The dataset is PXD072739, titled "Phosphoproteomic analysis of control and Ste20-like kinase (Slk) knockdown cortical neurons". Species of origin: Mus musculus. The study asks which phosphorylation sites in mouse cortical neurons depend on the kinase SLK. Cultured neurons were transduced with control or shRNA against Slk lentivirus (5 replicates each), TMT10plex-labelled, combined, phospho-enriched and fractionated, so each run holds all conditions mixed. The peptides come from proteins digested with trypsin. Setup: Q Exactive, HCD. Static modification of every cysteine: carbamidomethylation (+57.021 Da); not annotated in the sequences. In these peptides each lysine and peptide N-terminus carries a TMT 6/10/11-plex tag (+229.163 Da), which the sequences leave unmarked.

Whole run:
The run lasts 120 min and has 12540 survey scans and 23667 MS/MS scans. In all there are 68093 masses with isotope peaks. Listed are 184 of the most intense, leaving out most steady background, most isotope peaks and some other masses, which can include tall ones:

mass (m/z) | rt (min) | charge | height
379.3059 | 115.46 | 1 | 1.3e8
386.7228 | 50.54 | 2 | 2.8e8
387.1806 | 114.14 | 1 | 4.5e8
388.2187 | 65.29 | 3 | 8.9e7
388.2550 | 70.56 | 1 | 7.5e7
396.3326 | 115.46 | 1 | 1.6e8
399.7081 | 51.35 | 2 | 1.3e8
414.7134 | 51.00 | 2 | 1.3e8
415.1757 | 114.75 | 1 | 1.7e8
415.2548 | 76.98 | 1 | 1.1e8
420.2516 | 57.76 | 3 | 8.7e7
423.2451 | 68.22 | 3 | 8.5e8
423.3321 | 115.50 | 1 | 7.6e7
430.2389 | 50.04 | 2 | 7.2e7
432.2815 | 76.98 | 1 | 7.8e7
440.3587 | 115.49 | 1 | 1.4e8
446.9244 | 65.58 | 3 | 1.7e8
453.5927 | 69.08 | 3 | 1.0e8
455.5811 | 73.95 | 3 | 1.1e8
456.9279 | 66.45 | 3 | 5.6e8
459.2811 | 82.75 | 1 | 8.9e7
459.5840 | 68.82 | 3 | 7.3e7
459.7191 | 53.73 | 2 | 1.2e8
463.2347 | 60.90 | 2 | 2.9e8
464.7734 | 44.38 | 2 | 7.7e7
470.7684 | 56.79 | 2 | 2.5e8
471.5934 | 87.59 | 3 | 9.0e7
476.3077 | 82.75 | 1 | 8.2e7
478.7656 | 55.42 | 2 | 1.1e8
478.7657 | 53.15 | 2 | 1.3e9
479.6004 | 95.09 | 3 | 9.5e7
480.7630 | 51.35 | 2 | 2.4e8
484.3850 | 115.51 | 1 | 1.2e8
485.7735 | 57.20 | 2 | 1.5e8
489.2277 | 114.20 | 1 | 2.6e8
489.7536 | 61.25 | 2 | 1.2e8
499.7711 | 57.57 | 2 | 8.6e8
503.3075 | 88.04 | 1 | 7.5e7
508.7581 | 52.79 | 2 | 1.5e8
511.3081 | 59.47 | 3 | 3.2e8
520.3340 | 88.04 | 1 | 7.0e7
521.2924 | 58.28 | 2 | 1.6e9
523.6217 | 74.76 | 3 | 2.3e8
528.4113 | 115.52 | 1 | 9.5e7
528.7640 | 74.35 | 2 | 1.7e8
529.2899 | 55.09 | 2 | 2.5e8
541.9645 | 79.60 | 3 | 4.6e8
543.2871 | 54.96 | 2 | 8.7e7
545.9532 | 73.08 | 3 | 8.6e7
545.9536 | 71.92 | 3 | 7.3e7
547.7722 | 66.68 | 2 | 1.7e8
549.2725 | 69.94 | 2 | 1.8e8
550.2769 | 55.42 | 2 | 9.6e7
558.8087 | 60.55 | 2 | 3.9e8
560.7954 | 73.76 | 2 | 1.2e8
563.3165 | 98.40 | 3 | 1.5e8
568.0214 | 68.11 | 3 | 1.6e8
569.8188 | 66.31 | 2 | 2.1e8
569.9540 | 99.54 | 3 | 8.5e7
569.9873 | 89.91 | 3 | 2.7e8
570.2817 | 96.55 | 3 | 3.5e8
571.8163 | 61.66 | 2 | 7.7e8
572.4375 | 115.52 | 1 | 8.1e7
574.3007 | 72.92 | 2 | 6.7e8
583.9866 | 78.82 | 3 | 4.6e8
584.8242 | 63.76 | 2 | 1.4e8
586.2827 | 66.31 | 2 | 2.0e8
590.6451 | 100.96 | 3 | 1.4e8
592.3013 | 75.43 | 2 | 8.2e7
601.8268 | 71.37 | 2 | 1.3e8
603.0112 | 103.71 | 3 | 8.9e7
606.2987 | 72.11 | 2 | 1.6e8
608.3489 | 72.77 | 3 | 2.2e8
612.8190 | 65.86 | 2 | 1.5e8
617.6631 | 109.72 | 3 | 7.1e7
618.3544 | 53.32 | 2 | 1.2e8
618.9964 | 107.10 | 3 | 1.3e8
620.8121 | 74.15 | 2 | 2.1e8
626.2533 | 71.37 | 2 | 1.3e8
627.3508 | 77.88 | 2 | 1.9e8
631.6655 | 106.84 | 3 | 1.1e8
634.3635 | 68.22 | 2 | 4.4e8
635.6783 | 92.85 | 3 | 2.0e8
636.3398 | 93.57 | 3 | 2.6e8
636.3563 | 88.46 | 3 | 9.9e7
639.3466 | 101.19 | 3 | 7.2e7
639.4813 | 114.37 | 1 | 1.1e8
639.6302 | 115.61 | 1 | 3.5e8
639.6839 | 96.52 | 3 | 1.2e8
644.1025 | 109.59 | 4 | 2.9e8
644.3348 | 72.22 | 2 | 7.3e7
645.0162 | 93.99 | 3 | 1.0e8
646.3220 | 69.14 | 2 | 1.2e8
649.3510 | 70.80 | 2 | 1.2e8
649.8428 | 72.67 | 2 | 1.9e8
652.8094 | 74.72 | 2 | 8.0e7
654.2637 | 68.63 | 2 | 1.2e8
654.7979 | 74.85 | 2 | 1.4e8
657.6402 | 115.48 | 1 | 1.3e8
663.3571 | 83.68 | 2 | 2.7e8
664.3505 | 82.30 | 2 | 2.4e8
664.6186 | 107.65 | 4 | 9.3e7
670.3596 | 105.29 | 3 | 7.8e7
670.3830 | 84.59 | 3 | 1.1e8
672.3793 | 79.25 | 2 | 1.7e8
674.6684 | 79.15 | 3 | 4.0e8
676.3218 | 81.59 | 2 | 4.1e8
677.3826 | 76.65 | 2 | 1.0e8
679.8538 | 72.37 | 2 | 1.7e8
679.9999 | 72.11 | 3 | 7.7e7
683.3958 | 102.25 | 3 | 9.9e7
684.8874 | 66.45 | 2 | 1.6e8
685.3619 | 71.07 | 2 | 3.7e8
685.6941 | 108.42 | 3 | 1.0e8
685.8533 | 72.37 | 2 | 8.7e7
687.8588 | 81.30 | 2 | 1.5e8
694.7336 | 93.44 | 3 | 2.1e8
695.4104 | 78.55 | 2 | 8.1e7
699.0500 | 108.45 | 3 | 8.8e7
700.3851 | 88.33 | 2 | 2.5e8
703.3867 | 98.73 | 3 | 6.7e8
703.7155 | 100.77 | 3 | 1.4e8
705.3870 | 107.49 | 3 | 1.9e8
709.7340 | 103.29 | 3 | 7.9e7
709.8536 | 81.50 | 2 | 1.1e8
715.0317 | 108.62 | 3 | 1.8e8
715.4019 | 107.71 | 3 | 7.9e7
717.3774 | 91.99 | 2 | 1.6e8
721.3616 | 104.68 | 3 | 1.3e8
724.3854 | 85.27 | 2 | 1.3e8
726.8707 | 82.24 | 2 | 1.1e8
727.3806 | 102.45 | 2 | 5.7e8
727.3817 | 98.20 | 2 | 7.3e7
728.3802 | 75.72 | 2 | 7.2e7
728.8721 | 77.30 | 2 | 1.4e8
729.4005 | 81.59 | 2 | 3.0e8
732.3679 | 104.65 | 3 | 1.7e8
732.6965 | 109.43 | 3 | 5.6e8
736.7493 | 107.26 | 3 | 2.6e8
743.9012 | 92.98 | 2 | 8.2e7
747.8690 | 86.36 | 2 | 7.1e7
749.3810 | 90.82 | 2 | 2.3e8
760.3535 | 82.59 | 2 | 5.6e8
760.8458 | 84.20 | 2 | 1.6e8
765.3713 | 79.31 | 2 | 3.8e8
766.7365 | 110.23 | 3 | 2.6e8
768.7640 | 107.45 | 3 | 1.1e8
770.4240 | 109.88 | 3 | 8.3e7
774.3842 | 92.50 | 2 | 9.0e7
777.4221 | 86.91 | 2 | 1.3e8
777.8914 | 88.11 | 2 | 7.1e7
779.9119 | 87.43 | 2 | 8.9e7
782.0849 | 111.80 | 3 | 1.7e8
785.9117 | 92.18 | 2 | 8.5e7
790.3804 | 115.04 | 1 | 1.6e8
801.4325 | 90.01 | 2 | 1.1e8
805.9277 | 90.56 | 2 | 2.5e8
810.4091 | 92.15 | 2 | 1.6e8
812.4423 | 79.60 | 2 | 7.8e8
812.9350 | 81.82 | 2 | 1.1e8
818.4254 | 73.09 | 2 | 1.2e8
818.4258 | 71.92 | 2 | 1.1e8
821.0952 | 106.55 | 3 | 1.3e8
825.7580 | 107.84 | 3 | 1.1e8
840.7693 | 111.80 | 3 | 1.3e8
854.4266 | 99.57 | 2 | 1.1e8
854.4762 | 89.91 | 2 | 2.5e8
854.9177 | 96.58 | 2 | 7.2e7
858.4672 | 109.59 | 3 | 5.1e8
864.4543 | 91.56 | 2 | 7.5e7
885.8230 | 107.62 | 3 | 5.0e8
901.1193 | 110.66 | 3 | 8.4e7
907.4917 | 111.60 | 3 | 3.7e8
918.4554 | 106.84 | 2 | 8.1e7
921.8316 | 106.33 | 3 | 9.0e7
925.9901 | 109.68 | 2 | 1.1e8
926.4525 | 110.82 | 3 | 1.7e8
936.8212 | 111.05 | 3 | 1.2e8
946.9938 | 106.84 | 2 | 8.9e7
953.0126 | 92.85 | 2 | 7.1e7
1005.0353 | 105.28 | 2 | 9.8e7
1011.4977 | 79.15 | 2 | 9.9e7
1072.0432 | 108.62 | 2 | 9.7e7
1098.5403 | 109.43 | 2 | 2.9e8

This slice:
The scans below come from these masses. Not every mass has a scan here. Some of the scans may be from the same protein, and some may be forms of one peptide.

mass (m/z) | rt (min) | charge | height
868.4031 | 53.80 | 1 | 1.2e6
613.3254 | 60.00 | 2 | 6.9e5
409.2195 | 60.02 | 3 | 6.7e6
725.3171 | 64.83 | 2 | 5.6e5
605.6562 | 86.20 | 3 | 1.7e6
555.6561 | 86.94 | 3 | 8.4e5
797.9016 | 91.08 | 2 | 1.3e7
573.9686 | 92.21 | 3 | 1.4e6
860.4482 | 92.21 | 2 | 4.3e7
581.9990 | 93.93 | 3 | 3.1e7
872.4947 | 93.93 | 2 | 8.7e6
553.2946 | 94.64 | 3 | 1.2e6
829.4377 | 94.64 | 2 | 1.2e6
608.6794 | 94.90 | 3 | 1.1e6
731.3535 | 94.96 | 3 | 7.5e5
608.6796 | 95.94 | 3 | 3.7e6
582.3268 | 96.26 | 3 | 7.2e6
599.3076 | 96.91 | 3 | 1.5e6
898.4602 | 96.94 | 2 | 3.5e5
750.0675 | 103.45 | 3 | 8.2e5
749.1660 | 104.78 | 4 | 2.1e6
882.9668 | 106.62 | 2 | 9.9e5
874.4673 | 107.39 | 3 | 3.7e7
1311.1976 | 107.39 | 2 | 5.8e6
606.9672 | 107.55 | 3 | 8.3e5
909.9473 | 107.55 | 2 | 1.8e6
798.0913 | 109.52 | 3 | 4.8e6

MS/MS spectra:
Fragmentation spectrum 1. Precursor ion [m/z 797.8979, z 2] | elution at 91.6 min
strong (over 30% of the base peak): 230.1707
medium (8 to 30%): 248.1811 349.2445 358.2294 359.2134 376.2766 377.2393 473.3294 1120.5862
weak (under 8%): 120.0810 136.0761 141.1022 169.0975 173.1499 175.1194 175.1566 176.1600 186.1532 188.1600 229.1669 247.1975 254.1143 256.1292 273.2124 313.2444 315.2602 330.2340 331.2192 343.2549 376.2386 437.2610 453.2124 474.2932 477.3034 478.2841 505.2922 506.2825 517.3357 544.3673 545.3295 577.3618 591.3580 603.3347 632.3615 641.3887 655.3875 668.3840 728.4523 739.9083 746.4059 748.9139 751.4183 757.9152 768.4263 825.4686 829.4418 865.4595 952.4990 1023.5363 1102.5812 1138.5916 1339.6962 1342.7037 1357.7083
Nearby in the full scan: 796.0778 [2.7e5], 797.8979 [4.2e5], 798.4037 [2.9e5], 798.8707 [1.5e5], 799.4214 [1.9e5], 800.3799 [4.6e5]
Peaks accounted for: y1 = 376.28, y3 = 668.38, b1 = 377.24, b2 = 474.29, b3 = 545.33, b4 = 632.36, b5 = 746.41, y4-H3PO4 = 751.42, y5-H3PO4 = 865.46, y6-H3PO4 = 952.50, y7-H3PO4 = 1023.54, y8-H3PO4 = 1120.59, b6-H3PO4 = 829.44, a1 = 349.24, a3 = 517.34, precursor-H3PO4++ = 748.91, internal PAS = 256.13, imm F = 120.08, imm Y = 136.08, cleaved tag = 230.17
Best hit: FPASNT[Phospho]YEK (prob. 99%)
Source protein: Syntaphilin (Snph, Q80U23)

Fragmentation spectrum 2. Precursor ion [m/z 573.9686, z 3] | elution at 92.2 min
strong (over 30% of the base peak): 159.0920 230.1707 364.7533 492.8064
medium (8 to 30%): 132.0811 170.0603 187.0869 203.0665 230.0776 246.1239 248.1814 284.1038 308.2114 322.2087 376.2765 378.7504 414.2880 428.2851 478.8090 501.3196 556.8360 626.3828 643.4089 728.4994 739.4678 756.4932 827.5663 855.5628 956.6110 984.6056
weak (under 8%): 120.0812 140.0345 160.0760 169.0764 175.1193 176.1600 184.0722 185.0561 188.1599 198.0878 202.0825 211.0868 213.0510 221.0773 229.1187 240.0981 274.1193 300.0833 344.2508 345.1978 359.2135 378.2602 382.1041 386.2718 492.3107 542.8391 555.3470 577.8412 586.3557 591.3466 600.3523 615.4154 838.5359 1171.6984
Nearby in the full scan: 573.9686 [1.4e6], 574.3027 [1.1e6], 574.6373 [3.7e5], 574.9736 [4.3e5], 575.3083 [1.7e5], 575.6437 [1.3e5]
Peaks accounted for: y2 = 221.08, b1 = 386.27, b4 = 643.41, b4++ = 322.21, b5 = 756.49, b5++ = 378.75, b6 = 855.56, b6++ = 428.29, b7 = 984.61, b7++ = 492.81, b8++ = 556.84, b9++ = 600.35, y2-H2O = 203.07, b3-NH3 = 555.35, b4-NH3 = 626.38, b5-NH3 = 739.47, b6-NH3 = 838.54, b9-H2O++ = 591.35, a4 = 615.42, a5 = 728.50, a6 = 827.57, a7 = 956.61, internal ND-CO = 202.08, internal VE = 229.12, internal ND = 230.08, internal SW-CO = 246.12, internal SW = 274.12, imm W = 159.09, cleaved tag = 230.17
Best hit: RVSAIVEQSWNDS (prob. 99%)
Source protein: Ubiquitin-conjugating enzyme E2 B (Ube2b, P63147)

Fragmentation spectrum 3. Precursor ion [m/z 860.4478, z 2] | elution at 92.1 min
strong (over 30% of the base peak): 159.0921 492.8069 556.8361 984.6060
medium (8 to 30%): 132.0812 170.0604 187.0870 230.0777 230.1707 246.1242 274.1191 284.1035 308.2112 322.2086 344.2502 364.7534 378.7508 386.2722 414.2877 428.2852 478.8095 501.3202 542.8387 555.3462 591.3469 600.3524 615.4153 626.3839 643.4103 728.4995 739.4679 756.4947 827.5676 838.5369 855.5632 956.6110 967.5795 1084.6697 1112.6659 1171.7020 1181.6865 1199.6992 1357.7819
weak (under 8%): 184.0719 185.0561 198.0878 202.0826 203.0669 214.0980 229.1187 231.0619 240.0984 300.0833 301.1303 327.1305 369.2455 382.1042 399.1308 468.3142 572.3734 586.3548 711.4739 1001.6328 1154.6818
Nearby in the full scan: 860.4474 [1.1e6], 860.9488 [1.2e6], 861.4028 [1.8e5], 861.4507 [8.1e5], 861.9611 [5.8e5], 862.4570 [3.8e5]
The same neutral mass as scan 2, in a different charge state and at about the same time. Shared peaks include scan 2's b4, b5, b6, b6++, b7, b7++, b8++ and b9++.
Peaks accounted for: b1 = 386.27, b3 = 572.37, b4 = 643.41, b5 = 756.49, b6 = 855.56, b6++ = 428.29, b7 = 984.61, b7++ = 492.81, b8 = 1112.67, b8++ = 556.84, b9 = 1199.70, b9++ = 600.35, y2-H2O = 203.07, b2-NH3 = 468.31, b3-NH3 = 555.35, b4-NH3 = 626.38, b5-NH3 = 739.47, b6-NH3 = 838.54, b7-NH3 = 967.58, b9-H2O = 1181.69, b9-H2O++ = 591.35, a4 = 615.42, a5 = 728.50, a6 = 827.57, a7 = 956.61, a8 = 1084.67, a9 = 1171.70, internal ND-CO = 202.08, internal VE = 229.12, internal ND = 230.08, internal SW-CO = 246.12, internal SW = 274.12, internal WN = 301.13, imm W = 159.09, cleaved tag = 230.17
Best hit: RVSAIVEQSWNDS (prob. 99%)
Source protein: Ubiquitin-conjugating enzyme E2 B (Ube2b, P63147)

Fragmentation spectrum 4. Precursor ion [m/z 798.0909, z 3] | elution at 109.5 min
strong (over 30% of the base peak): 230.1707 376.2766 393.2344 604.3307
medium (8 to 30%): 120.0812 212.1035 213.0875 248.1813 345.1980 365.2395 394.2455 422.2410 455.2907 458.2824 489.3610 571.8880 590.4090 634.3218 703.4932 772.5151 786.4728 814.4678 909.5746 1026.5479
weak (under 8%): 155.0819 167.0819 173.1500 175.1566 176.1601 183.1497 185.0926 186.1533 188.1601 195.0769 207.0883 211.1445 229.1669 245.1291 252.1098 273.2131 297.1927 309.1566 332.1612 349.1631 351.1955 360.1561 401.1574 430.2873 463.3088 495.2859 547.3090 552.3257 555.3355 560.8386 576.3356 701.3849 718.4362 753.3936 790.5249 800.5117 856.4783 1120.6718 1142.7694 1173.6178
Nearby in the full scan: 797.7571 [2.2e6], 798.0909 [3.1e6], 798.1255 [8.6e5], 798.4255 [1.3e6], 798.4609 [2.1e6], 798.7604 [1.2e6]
Peaks accounted for: y1 = 376.28, y2 = 489.36, y3 = 590.41, y4 = 703.49, b1 = 393.23, b3 = 547.31, b4 = 604.33, b5 = 701.38, b6 = 814.47, b8 = 1026.55, b9 = 1173.62, y5-H3PO4 = 772.52, y6-H3PO4 = 909.57, y6-H3PO4++ = 455.29, y8-H3PO4 = 1120.67, y8-H3PO4++ = 560.84, a1 = 365.24, a4 = 576.34, a6 = 786.47, internal PG = 155.08, internal PL-CO = 183.15, internal PD-CO = 185.09, internal PL = 211.14, internal PN = 212.10, internal PD = 213.09, internal FP = 245.13, internal NH = 252.11, internal PGGP = 309.16, internal PNH = 349.16, internal PDF = 360.16, internal PGGPL = 422.24, imm F = 120.08, cleaved tag = 230.17
Best hit: YPGGPLPDFPNHS[Phospho]LTLK picked at isotope +1 (prob. 99%)
Source protein: Adhesion G protein-coupled receptor B1 (Adgrb1, Q3UHD1)

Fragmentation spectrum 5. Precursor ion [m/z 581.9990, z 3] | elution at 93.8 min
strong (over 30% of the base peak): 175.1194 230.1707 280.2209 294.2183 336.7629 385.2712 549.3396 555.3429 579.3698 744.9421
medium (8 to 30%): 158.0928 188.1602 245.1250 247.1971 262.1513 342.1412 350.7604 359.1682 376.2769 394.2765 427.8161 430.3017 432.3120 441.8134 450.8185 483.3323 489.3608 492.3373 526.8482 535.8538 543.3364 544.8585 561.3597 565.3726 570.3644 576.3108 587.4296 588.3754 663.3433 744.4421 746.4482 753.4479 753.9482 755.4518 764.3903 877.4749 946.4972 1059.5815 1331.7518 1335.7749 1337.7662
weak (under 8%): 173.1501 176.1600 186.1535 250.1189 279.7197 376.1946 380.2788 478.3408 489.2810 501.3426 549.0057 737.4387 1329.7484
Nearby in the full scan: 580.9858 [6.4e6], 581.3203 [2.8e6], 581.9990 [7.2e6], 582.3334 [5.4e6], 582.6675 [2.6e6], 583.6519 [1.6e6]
Peaks accounted for: y1 = 175.12, y2 = 262.15, y3 = 376.19, y4 = 489.28, y5 = 576.31, y6 = 663.34, y7 = 764.39, y8 = 877.47, b1 = 587.43, b1++ = 294.22, b2++ = 350.76, y1-NH3 = 158.09, y2-NH3 = 245.13, y3-NH3 = 359.17, y9-H3PO4 = 946.50, y10-H3PO4 = 1059.58, b3-H3PO4++ = 385.27, b4-H3PO4++ = 441.81, b5-H3PO4++ = 492.34, b6-H3PO4++ = 535.85, b7-H3PO4++ = 579.37, precursor-H3PO4+++ = 549.34, cleaved tag = 230.17
Best hit: KLS[Phospho]LTSSLNSR (prob. 99%)
Source protein: Ras-specific guanine nucleotide-releasing factor 2 (Rasgrf2, P70392)

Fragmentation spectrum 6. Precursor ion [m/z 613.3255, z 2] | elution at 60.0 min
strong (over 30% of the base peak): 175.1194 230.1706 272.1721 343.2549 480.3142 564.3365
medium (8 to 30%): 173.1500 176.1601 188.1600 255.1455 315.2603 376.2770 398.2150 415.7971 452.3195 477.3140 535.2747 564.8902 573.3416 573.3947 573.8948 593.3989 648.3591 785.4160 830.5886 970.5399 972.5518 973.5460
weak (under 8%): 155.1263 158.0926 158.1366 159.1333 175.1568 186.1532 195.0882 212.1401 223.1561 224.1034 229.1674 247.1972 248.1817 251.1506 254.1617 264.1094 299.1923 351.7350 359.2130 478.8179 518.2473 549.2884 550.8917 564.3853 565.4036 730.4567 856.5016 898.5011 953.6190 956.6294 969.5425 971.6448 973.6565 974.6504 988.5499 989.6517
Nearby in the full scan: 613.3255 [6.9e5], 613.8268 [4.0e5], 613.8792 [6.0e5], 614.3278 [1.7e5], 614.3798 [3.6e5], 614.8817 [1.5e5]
Peaks accounted for: y1 = 175.12, y2 = 272.17, b1 = 343.25, b2 = 480.31, b3 = 593.40, b4 = 730.46, y1-NH3 = 158.09, y2-H2O = 254.16, y2-NH3 = 255.15, y4-H3PO4 = 398.22, y5-H3PO4 = 535.27, y6-H3PO4 = 648.36, y7-H3PO4 = 785.42, b6-H3PO4 = 856.50, a1 = 315.26, a2 = 452.32, a3 = 565.40, precursor-H3PO4++ = 564.34, cleaved tag = 230.17
Best hit: LHLHGS[Phospho]PR (prob. 99%)
Source protein: Adhesion G protein-coupled receptor B1 (Adgrb1, Q3UHD1)

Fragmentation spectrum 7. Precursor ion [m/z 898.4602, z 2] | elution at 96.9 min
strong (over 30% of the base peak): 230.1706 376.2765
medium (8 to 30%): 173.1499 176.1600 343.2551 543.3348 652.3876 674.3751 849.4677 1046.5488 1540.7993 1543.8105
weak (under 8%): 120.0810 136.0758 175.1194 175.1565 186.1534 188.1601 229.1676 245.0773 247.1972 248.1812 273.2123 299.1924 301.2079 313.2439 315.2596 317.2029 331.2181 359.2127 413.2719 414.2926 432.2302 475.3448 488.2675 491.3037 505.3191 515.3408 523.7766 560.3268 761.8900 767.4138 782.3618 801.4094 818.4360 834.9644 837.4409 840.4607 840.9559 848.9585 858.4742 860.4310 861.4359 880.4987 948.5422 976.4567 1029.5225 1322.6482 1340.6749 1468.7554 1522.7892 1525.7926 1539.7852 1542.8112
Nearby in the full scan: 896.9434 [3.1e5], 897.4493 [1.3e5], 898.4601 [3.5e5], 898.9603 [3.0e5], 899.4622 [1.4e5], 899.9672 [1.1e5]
Peaks accounted for: y1 = 376.28, y2 = 505.32, y3 = 652.39, y4 = 767.41, y5 = 880.50, b5-H3PO4 = 818.44, b7-H3PO4 = 1046.55, b7-H3PO4++ = 523.78, b9-H3PO4 = 1322.65, precursor-H3PO4++ = 849.47, imm F = 120.08, imm Y = 136.08, cleaved tag = 230.17
Best hit: S[Phospho]RYAELDFEK (prob. 99%)
Source protein: Adhesion G protein-coupled receptor B1 (Adgrb1, Q3UHD1)

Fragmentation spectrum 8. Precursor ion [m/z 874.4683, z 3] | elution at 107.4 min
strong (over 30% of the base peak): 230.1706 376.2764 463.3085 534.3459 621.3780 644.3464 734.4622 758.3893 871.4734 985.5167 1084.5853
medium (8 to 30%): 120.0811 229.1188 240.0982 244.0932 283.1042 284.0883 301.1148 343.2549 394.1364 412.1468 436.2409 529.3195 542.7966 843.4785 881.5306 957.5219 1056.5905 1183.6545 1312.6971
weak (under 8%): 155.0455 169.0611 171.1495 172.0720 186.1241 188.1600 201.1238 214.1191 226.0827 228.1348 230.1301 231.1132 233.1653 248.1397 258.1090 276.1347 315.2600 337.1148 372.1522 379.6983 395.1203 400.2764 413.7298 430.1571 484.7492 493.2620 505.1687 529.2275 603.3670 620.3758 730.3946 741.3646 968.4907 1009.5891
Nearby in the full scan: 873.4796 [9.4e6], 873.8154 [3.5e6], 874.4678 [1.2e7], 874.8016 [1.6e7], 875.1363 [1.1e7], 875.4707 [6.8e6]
Peaks accounted for: y1 = 376.28, y2 = 463.31, y3 = 534.35, y4 = 621.38, y5 = 734.46, y6 = 881.53, y7 = 1009.59, b1 = 343.25, b2 = 400.28, b3 = 529.32, b4 = 644.35, b5 = 758.39, b6 = 871.47, b7 = 985.52, b8 = 1084.59, b9 = 1183.65, b10 = 1312.70, y4-H2O = 603.37, b5-NH3 = 741.36, b7-NH3 = 968.49, a1 = 315.26, a5 = 730.39, a6 = 843.48, a7 = 957.52, a8 = 1056.59, internal GN = 172.07, internal NV-CO = 186.12, internal IS = 201.12, internal NV = 214.12, internal NE-H2O = 226.08, internal NI = 228.13, internal VE = 229.12, internal EQ-H2O = 240.10, internal NE = 244.09, internal QF-CO = 248.14, internal EQ = 258.11, internal QF = 276.13, internal EGN-H2O = 283.10, internal EGN = 301.11, internal NEQ = 372.15, internal EGNE = 430.16, imm F = 120.08, cleaved tag = 230.17
Best hit: LGEDNINVVEGNEQFISASK (prob. 99%)
Source protein: Serine protease 1 (PRSS1, P00760, Bos taurus), a common contaminant

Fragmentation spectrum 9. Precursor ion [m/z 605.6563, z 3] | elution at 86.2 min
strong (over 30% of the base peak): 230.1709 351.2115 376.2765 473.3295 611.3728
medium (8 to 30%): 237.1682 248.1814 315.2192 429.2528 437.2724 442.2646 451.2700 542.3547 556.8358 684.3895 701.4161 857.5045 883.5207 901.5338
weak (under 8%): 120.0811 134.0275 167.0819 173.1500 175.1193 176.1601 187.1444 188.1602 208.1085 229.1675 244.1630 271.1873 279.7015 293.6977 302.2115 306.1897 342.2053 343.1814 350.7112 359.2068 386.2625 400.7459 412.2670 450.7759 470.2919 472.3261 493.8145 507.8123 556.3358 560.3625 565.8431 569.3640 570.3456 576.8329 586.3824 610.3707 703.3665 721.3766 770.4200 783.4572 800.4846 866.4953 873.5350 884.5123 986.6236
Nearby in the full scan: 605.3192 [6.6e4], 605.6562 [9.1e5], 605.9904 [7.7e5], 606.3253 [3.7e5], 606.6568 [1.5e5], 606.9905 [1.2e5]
Peaks accounted for: y1 = 376.28, y2 = 473.33, y2++ = 237.17, b2++ = 244.16, b3++ = 293.70, b4 = 701.42, b4++ = 351.21, b5 = 800.48, b5++ = 400.75, b6 = 901.53, b6++ = 451.27, b7++ = 507.81, y3-H3PO4 = 542.35, b2-NH3 = 470.29, b3-NH3 = 569.36, b4-NH3 = 684.39, b4-H2O++ = 342.21, b5-NH3 = 783.46, b6-H2O = 883.52, b6-NH3 = 884.51, b6-H2O++ = 442.26, a6 = 873.54, cleaved tag = 230.17
Best hit: RTVDVTICS[Phospho]PK picked at isotope +1 (prob. 85%)
Source protein: Protocadherin-19 (Pcdh19, Q80TF3)

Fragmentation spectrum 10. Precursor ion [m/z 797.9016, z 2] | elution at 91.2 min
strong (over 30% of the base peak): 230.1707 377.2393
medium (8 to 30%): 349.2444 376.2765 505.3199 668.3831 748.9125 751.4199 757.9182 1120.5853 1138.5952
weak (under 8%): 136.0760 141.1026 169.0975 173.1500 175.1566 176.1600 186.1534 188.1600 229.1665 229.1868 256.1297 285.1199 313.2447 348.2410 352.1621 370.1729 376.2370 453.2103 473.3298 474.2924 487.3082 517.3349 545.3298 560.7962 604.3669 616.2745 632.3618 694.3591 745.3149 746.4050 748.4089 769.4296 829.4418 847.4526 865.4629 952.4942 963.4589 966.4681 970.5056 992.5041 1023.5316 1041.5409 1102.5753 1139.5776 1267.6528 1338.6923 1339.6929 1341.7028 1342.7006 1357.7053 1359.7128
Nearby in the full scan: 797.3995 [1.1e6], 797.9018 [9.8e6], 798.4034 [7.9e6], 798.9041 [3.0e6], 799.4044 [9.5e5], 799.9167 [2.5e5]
Same precursor as scan 1 and at about the same time. The peaks in common include that scan's b1, b2, b3, b4, b5, y1 and y3.
Peaks accounted for: y1 = 376.28, y2 = 505.32, y3 = 668.38, b1 = 377.24, b2 = 474.29, b3 = 545.33, b4 = 632.36, b5 = 746.41, y2-H2O = 487.31, y4-H3PO4 = 751.42, y5-H3PO4 = 865.46, y6-H3PO4 = 952.49, y7-H3PO4 = 1023.53, y8-H3PO4 = 1120.59, y8-H3PO4++ = 560.80, b6-H3PO4 = 829.44, b7-H3PO4 = 992.50, a1 = 349.24, a3 = 517.33, a4 = 604.37, precursor-H3PO4++ = 748.91, internal PA-CO = 141.10, internal PA = 169.10, internal PAS = 256.13, internal PASN = 370.17, imm Y = 136.08, cleaved tag = 230.17
Best hit: FPASNT[Phospho]YEK (prob. 99%)
Source protein: Syntaphilin (Snph, Q80U23)

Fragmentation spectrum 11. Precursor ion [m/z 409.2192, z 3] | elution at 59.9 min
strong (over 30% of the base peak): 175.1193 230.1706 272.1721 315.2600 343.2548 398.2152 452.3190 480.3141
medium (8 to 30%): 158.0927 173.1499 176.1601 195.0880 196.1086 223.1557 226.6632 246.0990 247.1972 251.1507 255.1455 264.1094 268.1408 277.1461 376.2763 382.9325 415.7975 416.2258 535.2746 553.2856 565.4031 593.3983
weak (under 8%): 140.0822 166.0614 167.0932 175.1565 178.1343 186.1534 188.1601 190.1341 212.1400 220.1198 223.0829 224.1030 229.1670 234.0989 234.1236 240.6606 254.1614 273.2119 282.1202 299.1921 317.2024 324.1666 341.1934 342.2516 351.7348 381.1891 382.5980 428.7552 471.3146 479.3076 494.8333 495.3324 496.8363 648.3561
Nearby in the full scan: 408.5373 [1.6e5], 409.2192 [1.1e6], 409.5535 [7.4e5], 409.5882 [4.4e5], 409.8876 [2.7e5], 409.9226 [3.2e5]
The same neutral mass as scan 6, at another charge and at about the same time. Shared peaks include that scan's b1, b2, b3, y1 and y2.
Peaks accounted for: y1 = 175.12, y2 = 272.17, b1 = 343.25, b2 = 480.31, b2++ = 240.66, b3 = 593.40, y1-NH3 = 158.09, y2-H2O = 254.16, y2-NH3 = 255.15, y3-H3PO4 = 341.19, y4-H3PO4 = 398.22, y5-H3PO4 = 535.27, y5-H3PO4++ = 268.14, y6-H3PO4 = 648.36, b6-H3PO4++ = 428.76, a1 = 315.26, a2 = 452.32, a3 = 565.40, internal HG-CO = 167.09, internal HG = 195.09, internal HL-CO = 223.16, internal HL = 251.15, cleaved tag = 230.17
Best hit: LHLHGS[Phospho]PR (prob. 99%)
Source protein: Adhesion G protein-coupled receptor B1 (Adgrb1, Q3UHD1)

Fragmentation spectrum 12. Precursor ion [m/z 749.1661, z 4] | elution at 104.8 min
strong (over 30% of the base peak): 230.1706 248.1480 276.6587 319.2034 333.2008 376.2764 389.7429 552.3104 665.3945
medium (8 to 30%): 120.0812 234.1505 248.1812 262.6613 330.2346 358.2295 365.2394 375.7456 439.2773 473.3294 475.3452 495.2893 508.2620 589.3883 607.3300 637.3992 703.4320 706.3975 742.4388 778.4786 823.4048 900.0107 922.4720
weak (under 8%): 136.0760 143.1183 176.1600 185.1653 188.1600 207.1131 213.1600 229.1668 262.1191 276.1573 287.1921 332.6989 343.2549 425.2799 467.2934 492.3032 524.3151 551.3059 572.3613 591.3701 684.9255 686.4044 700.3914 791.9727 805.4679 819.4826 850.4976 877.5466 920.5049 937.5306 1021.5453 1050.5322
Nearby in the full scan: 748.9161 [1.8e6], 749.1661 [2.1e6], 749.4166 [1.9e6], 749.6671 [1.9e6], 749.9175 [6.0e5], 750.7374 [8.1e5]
Peaks accounted for: none made
Best hit: no confident match

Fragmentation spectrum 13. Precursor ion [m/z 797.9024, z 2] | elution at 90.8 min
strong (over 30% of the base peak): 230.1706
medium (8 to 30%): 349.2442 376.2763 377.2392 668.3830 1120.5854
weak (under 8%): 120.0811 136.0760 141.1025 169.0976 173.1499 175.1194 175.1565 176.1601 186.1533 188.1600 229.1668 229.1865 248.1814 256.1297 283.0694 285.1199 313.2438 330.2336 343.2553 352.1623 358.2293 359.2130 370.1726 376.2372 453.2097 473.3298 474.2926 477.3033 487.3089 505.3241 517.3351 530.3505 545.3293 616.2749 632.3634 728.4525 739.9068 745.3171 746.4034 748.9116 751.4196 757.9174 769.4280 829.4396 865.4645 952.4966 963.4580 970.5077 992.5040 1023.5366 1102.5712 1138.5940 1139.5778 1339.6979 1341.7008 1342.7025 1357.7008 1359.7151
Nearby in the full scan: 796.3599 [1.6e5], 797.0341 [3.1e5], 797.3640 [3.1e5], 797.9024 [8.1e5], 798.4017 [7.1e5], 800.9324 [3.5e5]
The same precursor as scan 10 and at about the same time. Recurring here: scan 10's b1, b2, b3, b4, b5, y1, y2 and y3.
Peaks accounted for: y1 = 376.28, y2 = 505.32, y3 = 668.38, b1 = 377.24, b2 = 474.29, b3 = 545.33, b4 = 632.36, b5 = 746.40, y2-H2O = 487.31, y4-H3PO4 = 751.42, y5-H3PO4 = 865.46, y6-H3PO4 = 952.50, y7-H3PO4 = 1023.54, y8-H3PO4 = 1120.59, b6-H3PO4 = 829.44, b7-H3PO4 = 992.50, a1 = 349.24, a3 = 517.34, precursor-H3PO4++ = 748.91, internal PA-CO = 141.10, internal PA = 169.10, internal PAS = 256.13, internal PASN = 370.17, imm F = 120.08, imm Y = 136.08, cleaved tag = 230.17
Best hit: FPASNT[Phospho]YEK (prob. 99%)
Source protein: Syntaphilin (Snph, Q80U23)

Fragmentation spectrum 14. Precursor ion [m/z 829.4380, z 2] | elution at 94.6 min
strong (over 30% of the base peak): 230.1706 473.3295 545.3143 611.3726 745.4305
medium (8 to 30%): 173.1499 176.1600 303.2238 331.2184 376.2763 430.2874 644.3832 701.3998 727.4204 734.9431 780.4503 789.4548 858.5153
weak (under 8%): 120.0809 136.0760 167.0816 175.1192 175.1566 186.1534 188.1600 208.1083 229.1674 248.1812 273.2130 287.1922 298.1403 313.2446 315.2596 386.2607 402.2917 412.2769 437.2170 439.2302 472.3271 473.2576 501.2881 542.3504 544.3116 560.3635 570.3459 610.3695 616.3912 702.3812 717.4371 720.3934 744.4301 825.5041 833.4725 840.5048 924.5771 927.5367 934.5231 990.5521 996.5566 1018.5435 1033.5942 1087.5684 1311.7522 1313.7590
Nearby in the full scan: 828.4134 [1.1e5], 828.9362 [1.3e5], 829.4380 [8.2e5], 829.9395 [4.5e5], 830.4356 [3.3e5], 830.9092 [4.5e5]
Peaks accounted for: y1 = 376.28, y2 = 473.33, b1 = 331.22, b2 = 430.29, b3 = 545.31, b4 = 644.38, b5 = 745.43, b6 = 858.52, b7 = 1018.54, y3-H3PO4 = 542.35, y4-H3PO4 = 702.38, b2-H2O = 412.28, b5-H2O = 727.42, b6-H2O = 840.50, b8-H3PO4 = 1087.57, a1 = 303.22, a2 = 402.29, a4 = 616.39, a5 = 717.44, a7 = 990.55, precursor-H3PO4++ = 780.45, cleaved tag = 230.17
Best hit: TVDVTICS[Phospho]PK (prob. 98%)
Source protein: Protocadherin-19 (Pcdh19, Q80TF3)

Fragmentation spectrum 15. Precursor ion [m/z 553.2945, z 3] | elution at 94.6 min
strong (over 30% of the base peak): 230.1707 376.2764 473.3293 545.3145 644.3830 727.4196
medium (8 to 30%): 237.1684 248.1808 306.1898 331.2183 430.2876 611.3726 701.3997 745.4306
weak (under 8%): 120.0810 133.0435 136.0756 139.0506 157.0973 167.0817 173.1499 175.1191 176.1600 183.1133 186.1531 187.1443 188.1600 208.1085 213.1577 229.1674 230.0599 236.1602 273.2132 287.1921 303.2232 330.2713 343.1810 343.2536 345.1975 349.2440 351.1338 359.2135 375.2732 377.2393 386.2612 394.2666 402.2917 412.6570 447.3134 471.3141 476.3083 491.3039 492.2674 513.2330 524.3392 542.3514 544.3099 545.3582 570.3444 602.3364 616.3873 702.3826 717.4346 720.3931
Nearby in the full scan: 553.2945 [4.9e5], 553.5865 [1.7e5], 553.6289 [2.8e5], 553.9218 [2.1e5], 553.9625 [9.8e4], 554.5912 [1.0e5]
The same neutral mass as scan 14, at another charge and at about the same time. Recurring here: scan 14's b1, b2, b3, b4, b5, y1 and y2.
Peaks accounted for: y1 = 376.28, y2 = 473.33, y2++ = 237.17, b1 = 331.22, b2 = 430.29, b3 = 545.31, b4 = 644.38, b5 = 745.43, y3-H3PO4 = 542.35, y4-H3PO4 = 702.38, b5-H2O = 727.42, a1 = 303.22, a2 = 402.29, a4 = 616.39, a5 = 717.43, imm C(cam) = 133.04, cleaved tag = 230.17
Best hit: TVDVTICS[Phospho]PK (prob. 98%)
Source protein: Protocadherin-19 (Pcdh19, Q80TF3)

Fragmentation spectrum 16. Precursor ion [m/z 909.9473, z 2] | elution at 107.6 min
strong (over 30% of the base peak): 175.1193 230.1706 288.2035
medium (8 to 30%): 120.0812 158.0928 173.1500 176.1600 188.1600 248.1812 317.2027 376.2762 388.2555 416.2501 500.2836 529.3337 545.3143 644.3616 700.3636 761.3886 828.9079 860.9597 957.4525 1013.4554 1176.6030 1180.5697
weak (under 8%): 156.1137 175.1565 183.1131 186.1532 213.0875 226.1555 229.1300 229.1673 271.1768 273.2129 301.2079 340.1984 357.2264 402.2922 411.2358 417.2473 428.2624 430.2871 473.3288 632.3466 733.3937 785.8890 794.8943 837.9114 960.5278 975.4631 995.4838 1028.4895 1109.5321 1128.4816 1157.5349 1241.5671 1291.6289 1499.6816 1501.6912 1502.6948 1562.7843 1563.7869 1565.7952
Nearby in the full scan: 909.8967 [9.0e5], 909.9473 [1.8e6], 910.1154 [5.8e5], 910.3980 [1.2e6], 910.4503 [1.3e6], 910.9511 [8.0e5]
Peaks accounted for: y1 = 175.12, y2 = 288.20, y13 = 1502.69, b1 = 317.20, b2 = 430.29, b3 = 545.31, b4 = 632.35, b5 = 761.39, b7 = 995.48, b8 = 1109.53, b9 = 1180.57, y1-NH3 = 158.09, y2-NH3 = 271.18, y3-H3PO4 = 357.23, y4-H3PO4 = 428.26, y9-H3PO4 = 960.53, y11-H3PO4 = 1176.60, y12-H3PO4 = 1291.63, a2 = 402.29, a5 = 733.39, precursor-H3PO4++ = 860.96, imm F = 120.08, cleaved tag = 230.17
Best hit: SIDSEFSNAIAS[Phospho]IR (prob. 99%)
Source protein: Delta and Notch-like epidermal growth factor-related receptor (Dner, Q8JZM4)

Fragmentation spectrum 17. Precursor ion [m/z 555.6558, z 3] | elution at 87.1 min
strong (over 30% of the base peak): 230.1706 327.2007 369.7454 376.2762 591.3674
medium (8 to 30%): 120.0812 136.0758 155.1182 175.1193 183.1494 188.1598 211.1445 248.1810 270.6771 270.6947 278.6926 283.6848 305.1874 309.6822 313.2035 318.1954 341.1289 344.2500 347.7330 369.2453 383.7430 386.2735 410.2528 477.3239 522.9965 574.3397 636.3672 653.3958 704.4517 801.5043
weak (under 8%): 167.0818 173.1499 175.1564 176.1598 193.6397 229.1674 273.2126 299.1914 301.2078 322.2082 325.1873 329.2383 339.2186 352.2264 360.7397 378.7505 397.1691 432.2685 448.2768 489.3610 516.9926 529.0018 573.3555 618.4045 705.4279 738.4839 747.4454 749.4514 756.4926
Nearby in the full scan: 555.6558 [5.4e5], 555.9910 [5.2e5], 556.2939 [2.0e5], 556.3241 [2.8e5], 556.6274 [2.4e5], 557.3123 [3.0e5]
Peaks accounted for: y1 = 376.28, y2 = 477.32, y3 = 591.37, y4 = 704.45, y5 = 801.50, b1 = 386.27, b1++ = 193.64, y3-H2O = 573.36, y3-NH3 = 574.34, b3-H3PO4++ = 283.68, b4-H3PO4 = 653.40, b4-H3PO4++ = 327.20, b5-H3PO4++ = 383.74, b6-H3PO4++ = 432.27, precursor-H3PO4+++ = 523.00, internal PLN = 325.19, cleaved tag = 230.17
Best hit: RPT[Phospho]SLPLNTK (prob. 70%); or RPTS[Phospho]LPLNTK (prob. 20%)
Positional isomers that this scan does not fully resolve.
Source protein: Bone morphogenetic protein receptor type-2 (Bmpr2, O35607)

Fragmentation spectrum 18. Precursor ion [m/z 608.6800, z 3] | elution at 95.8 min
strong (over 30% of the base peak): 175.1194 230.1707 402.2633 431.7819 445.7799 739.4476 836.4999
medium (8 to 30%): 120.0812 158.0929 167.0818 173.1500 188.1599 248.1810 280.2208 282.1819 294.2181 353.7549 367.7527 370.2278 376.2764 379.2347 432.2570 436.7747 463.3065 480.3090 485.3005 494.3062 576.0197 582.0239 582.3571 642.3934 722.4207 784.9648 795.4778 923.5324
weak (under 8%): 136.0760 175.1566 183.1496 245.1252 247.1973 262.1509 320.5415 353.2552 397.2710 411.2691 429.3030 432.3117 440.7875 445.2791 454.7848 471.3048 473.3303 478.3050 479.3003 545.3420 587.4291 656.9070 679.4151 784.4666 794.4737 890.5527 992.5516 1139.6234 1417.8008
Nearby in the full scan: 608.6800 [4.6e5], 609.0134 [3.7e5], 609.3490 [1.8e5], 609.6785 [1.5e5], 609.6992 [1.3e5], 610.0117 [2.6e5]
Peaks accounted for: y1 = 175.12, y2 = 262.15, y4 = 432.26, y5 = 545.34, y6 = 642.39, y7 = 739.45, y7++ = 370.23, y8 = 836.50, y9 = 923.53, b1 = 587.43, b1++ = 294.22, b2++ = 367.75, y1-NH3 = 158.09, y2-NH3 = 245.13, y7-NH3 = 722.42, y10-H3PO4 = 992.55, y11-H3PO4 = 1139.62, b3-H3PO4++ = 402.26, b4-H3PO4 = 890.55, b4-H3PO4++ = 445.78, b5-H3PO4++ = 494.31, precursor-H3PO4+++ = 576.02, internal PLA = 282.18, internal PPLA = 379.23, internal PPLAV = 478.31, imm F = 120.08, cleaved tag = 230.17
Best hit: KFS[Phospho]SPPPLAVSR (prob. 75%); or KFSS[Phospho]PPPLAVSR (prob. 25%)
Positional isomers that this scan does not fully resolve.
Source protein: Ras-specific guanine nucleotide-releasing factor 2 (Rasgrf2, P70392)

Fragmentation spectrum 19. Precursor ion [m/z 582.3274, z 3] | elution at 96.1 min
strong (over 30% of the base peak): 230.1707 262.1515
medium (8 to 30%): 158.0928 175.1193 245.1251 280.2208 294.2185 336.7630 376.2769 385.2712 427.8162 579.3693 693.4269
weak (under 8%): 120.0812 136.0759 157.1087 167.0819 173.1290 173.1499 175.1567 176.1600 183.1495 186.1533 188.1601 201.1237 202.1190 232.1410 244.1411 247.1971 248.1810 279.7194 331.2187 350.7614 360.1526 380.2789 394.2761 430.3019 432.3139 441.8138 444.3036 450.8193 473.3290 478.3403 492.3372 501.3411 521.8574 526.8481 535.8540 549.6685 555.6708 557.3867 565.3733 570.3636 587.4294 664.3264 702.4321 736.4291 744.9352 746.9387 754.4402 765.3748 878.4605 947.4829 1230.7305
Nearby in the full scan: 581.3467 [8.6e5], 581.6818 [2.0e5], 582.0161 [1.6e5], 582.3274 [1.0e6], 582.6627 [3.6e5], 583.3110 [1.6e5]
Relative to scan 5, this peptide measures about 0.99 Da heavier. Recurring here: that scan's b1, b1++, b2++, y1 and y2.
Peaks accounted for: y1 = 175.12, y2 = 262.15, b1 = 587.43, b1++ = 294.22, b2++ = 350.76, b3++ = 394.28, b4++ = 450.82, b5++ = 501.34, y1-H2O = 157.11, y1-NH3 = 158.09, y2-H2O = 244.14, y2-NH3 = 245.13, y3-NH3 = 360.15, y9-H3PO4 = 947.48, b3-H2O++ = 385.27, b4-H2O++ = 441.81, b5-H2O++ = 492.34, b6-H2O++ = 535.85, b7-H3PO4++ = 579.37, b9-H3PO4++ = 693.43, precursor-H3PO4+++ = 549.67, internal LS-CO = 173.13, internal LS = 201.12, cleaved tag = 230.17
Best hit: KLSLTSS[Phospho]LN[Deamidated]SR (prob. 65%)
Source protein: Ras-specific guanine nucleotide-releasing factor 2 (Rasgrf2, P70392), if the peptide is right

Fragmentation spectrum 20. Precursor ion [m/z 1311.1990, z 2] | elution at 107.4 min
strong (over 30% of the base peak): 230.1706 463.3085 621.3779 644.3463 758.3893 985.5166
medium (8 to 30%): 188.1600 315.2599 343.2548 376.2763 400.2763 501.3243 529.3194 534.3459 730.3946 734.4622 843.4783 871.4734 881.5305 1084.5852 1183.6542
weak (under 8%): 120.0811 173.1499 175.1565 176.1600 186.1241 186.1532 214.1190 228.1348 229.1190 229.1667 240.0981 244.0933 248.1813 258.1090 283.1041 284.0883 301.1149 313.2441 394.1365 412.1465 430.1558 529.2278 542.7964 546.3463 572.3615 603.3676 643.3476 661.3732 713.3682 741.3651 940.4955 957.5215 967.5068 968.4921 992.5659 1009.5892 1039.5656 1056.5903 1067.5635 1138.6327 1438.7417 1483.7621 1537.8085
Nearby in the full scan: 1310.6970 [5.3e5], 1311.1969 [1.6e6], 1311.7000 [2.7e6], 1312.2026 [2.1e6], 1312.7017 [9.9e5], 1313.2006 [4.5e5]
Same neutral mass as scan 8, at another charge and at about the same time. The peaks in common include scan 8's b9, y1, y2, y3, y4, y5, y6 and y7.
Peaks accounted for: y1 = 376.28, y2 = 463.31, y3 = 534.35, y4 = 621.38, y5 = 734.46, y6 = 881.53, y7 = 1009.59, y8 = 1138.63, y11 = 1438.74, y12 = 1537.81, b1 = 343.25, b2 = 400.28, b3 = 529.32, b4 = 644.35, b5 = 758.39, b6 = 871.47, b7 = 985.52, b8 = 1084.59, b9 = 1183.65, b12 = 1483.76, y4-H2O = 603.37, y7-NH3 = 992.57, b5-NH3 = 741.37, b7-H2O = 967.51, b7-NH3 = 968.49, b8-NH3 = 1067.56, a1 = 315.26, a3 = 501.32, a5 = 730.39, a6 = 843.48, a7 = 957.52, a8 = 1056.59, internal NV-CO = 186.12, internal NV = 214.12, internal NI = 228.13, internal VE = 229.12, internal EQ-H2O = 240.10, internal NE = 244.09, internal EQ = 258.11, internal EGN-H2O = 283.10, internal EGN = 301.11, internal EGNE = 430.16, imm F = 120.08, cleaved tag = 230.17
Best hit: LGEDNINVVEGNEQFISASK (prob. 99%)
Source protein: Serine protease 1 (PRSS1, P00760, Bos taurus), a common contaminant

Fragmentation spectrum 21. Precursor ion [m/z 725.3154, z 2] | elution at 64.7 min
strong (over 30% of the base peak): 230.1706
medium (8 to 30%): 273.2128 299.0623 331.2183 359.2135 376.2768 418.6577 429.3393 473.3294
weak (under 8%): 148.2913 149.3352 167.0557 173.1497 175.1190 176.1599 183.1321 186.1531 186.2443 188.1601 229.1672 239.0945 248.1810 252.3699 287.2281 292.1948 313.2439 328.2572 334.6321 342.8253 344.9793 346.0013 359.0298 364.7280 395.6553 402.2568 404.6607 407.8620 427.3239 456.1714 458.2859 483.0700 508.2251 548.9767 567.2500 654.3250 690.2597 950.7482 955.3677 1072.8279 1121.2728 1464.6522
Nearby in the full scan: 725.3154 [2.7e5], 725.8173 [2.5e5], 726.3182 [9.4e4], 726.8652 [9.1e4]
Peaks accounted for: none made
Best hit: unidentified

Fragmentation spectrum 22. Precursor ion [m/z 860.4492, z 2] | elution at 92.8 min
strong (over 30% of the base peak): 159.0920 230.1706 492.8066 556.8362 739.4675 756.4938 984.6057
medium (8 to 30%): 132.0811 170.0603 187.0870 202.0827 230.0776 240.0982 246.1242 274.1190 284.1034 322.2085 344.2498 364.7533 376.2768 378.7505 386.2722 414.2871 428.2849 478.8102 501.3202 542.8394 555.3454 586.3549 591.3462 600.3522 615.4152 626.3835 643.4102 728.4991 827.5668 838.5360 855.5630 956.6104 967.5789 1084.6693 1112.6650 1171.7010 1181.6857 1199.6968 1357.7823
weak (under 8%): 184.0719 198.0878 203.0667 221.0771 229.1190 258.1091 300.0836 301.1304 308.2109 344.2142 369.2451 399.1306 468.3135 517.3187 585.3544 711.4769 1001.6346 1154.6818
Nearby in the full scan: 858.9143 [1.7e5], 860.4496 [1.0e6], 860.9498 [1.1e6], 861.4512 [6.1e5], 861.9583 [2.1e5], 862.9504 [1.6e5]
Same neutral mass as scan 2, at another charge. The peaks in common include that scan's b5, b6, b6++, b7, b7++, b8++, b9++ and y2.
Peaks accounted for: y2 = 221.08, b1 = 386.27, b4 = 643.41, b5 = 756.49, b6 = 855.56, b6++ = 428.28, b7 = 984.61, b7++ = 492.81, b8 = 1112.67, b8++ = 556.84, b9 = 1199.70, b9++ = 600.35, y2-H2O = 203.07, b2-NH3 = 468.31, b3-NH3 = 555.35, b4-NH3 = 626.38, b5-NH3 = 739.47, b6-NH3 = 838.54, b7-NH3 = 967.58, b9-H2O = 1181.69, b9-H2O++ = 591.35, a4 = 615.42, a5 = 728.50, a6 = 827.57, a7 = 956.61, a8 = 1084.67, a9 = 1171.70, internal ND-CO = 202.08, internal VE = 229.12, internal ND = 230.08, internal EQ-H2O = 240.10, internal SW-CO = 246.12, internal EQ = 258.11, internal SW = 274.12, internal WN = 301.13, imm W = 159.09, cleaved tag = 230.17
Best hit: RVSAIVEQSWNDS (prob. 99%)
Source protein: Ubiquitin-conjugating enzyme E2 B (Ube2b, P63147)

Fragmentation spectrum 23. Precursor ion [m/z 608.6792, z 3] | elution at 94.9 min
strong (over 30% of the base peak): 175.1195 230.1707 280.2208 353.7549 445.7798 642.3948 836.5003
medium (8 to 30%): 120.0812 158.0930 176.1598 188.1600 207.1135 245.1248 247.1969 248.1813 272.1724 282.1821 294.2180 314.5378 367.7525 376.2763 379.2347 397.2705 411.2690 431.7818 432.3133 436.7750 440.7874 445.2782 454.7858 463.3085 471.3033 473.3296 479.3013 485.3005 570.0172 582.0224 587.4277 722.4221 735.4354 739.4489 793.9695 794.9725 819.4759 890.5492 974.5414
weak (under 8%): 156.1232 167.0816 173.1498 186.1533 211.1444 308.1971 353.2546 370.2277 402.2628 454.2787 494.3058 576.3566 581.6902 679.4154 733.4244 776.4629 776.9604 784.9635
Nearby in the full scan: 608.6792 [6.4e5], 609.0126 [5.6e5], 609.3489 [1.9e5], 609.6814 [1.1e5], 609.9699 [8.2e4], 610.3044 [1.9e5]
Peaks accounted for: y1 = 175.12, y6 = 642.39, y7 = 739.45, y7++ = 370.23, y8 = 836.50, b1 = 587.43, b1++ = 294.22, b2++ = 367.75, b3++ = 411.27, y1-NH3 = 158.09, y2-NH3 = 245.12, y7-NH3 = 722.42, y8-NH3 = 819.48, b3-H2O++ = 402.26, b4-H3PO4 = 890.55, b4-H3PO4++ = 445.78, b5-H3PO4++ = 494.31, b11-H3PO4++ = 776.46, internal PLA = 282.18, internal PPL = 308.20, internal PPLA = 379.23, imm F = 120.08, cleaved tag = 230.17, b11-H3PO4++ isotope = 776.96
Best hit: KFSS[Phospho]PPPLAVSR (prob. 85%); or KFS[Phospho]SPPPLAVSR (prob. 15%)
Positional isomers that this scan does not fully resolve.
Source protein: Ras-specific guanine nucleotide-releasing factor 2 (Rasgrf2, P70392)

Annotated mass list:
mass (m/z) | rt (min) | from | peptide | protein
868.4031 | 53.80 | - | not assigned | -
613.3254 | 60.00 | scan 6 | LHLHGS[Phospho]PR | Adgrb1
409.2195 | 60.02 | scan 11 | LHLHGS[Phospho]PR | Adgrb1
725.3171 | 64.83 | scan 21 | not assigned | -
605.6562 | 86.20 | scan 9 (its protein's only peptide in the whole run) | RTVDVTICS[Phospho]PK picked at isotope +1 | Pcdh19 (rests on one peptide)
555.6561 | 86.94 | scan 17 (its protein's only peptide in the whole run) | RPT[Phospho]SLPLNTK (site uncertain) | Bmpr2 (rests on one peptide)
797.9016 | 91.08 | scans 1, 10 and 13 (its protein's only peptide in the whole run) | FPASNT[Phospho]YEK | Snph (rests on one peptide)
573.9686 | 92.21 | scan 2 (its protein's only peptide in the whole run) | RVSAIVEQSWNDS | Ube2b (rests on one peptide)
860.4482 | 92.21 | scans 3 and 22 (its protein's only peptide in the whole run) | RVSAIVEQSWNDS | Ube2b (rests on one peptide)
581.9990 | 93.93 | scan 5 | KLS[Phospho]LTSSLNSR | Rasgrf2
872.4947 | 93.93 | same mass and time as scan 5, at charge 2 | KLS[Phospho]LTSSLNSR | Rasgrf2
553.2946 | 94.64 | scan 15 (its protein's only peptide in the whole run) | TVDVTICS[Phospho]PK | Pcdh19 (rests on one peptide)
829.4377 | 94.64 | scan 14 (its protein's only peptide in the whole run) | TVDVTICS[Phospho]PK | Pcdh19 (rests on one peptide)
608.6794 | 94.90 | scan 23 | KFSS[Phospho]PPPLAVSR (site uncertain) | Rasgrf2
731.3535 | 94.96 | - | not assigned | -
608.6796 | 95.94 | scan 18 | KFS[Phospho]SPPPLAVSR (site uncertain) | Rasgrf2
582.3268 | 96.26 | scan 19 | KLSLTSS[Phospho]LN[Deamidated]SR (uncertain) | Rasgrf2, if the peptide is right
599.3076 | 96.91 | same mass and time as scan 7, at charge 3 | S[Phospho]RYAELDFEK | Adgrb1
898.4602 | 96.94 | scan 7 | S[Phospho]RYAELDFEK | Adgrb1
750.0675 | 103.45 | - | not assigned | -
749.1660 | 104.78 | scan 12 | not assigned | -
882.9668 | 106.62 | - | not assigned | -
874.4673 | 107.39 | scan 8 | LGEDNINVVEGNEQFISASK | PRSS1 of Bos taurus, a contaminant
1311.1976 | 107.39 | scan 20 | LGEDNINVVEGNEQFISASK | PRSS1 of Bos taurus, a contaminant
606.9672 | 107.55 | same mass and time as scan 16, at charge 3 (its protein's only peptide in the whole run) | SIDSEFSNAIAS[Phospho]IR | Dner (rests on one peptide)
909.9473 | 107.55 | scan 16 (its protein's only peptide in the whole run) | SIDSEFSNAIAS[Phospho]IR | Dner (rests on one peptide)
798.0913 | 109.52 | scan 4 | YPGGPLPDFPNHS[Phospho]LTLK picked at isotope +1 | Adgrb1

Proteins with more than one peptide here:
- Scans 4, 6, 7 and 11: 3 peptides of Adhesion G protein-coupled receptor B1 (Adgrb1, Q3UHD1). These scans cover residues 1284-1308 and 1473-1482 of its 1582 residues.
- Scans 5, 18 and 23: 2 peptides of Ras-specific guanine nucleotide-releasing factor 2 (Rasgrf2, P70392). These scans cover residues 723-734 and 743-753 of its 1189 residues. Scan 19 may belong here too.
- Scans 9, 14 and 15: 2 peptides of Protocadherin-19 (Pcdh19, Q80TF3). These scans cover residues 1037-1047 of its 1145 residues.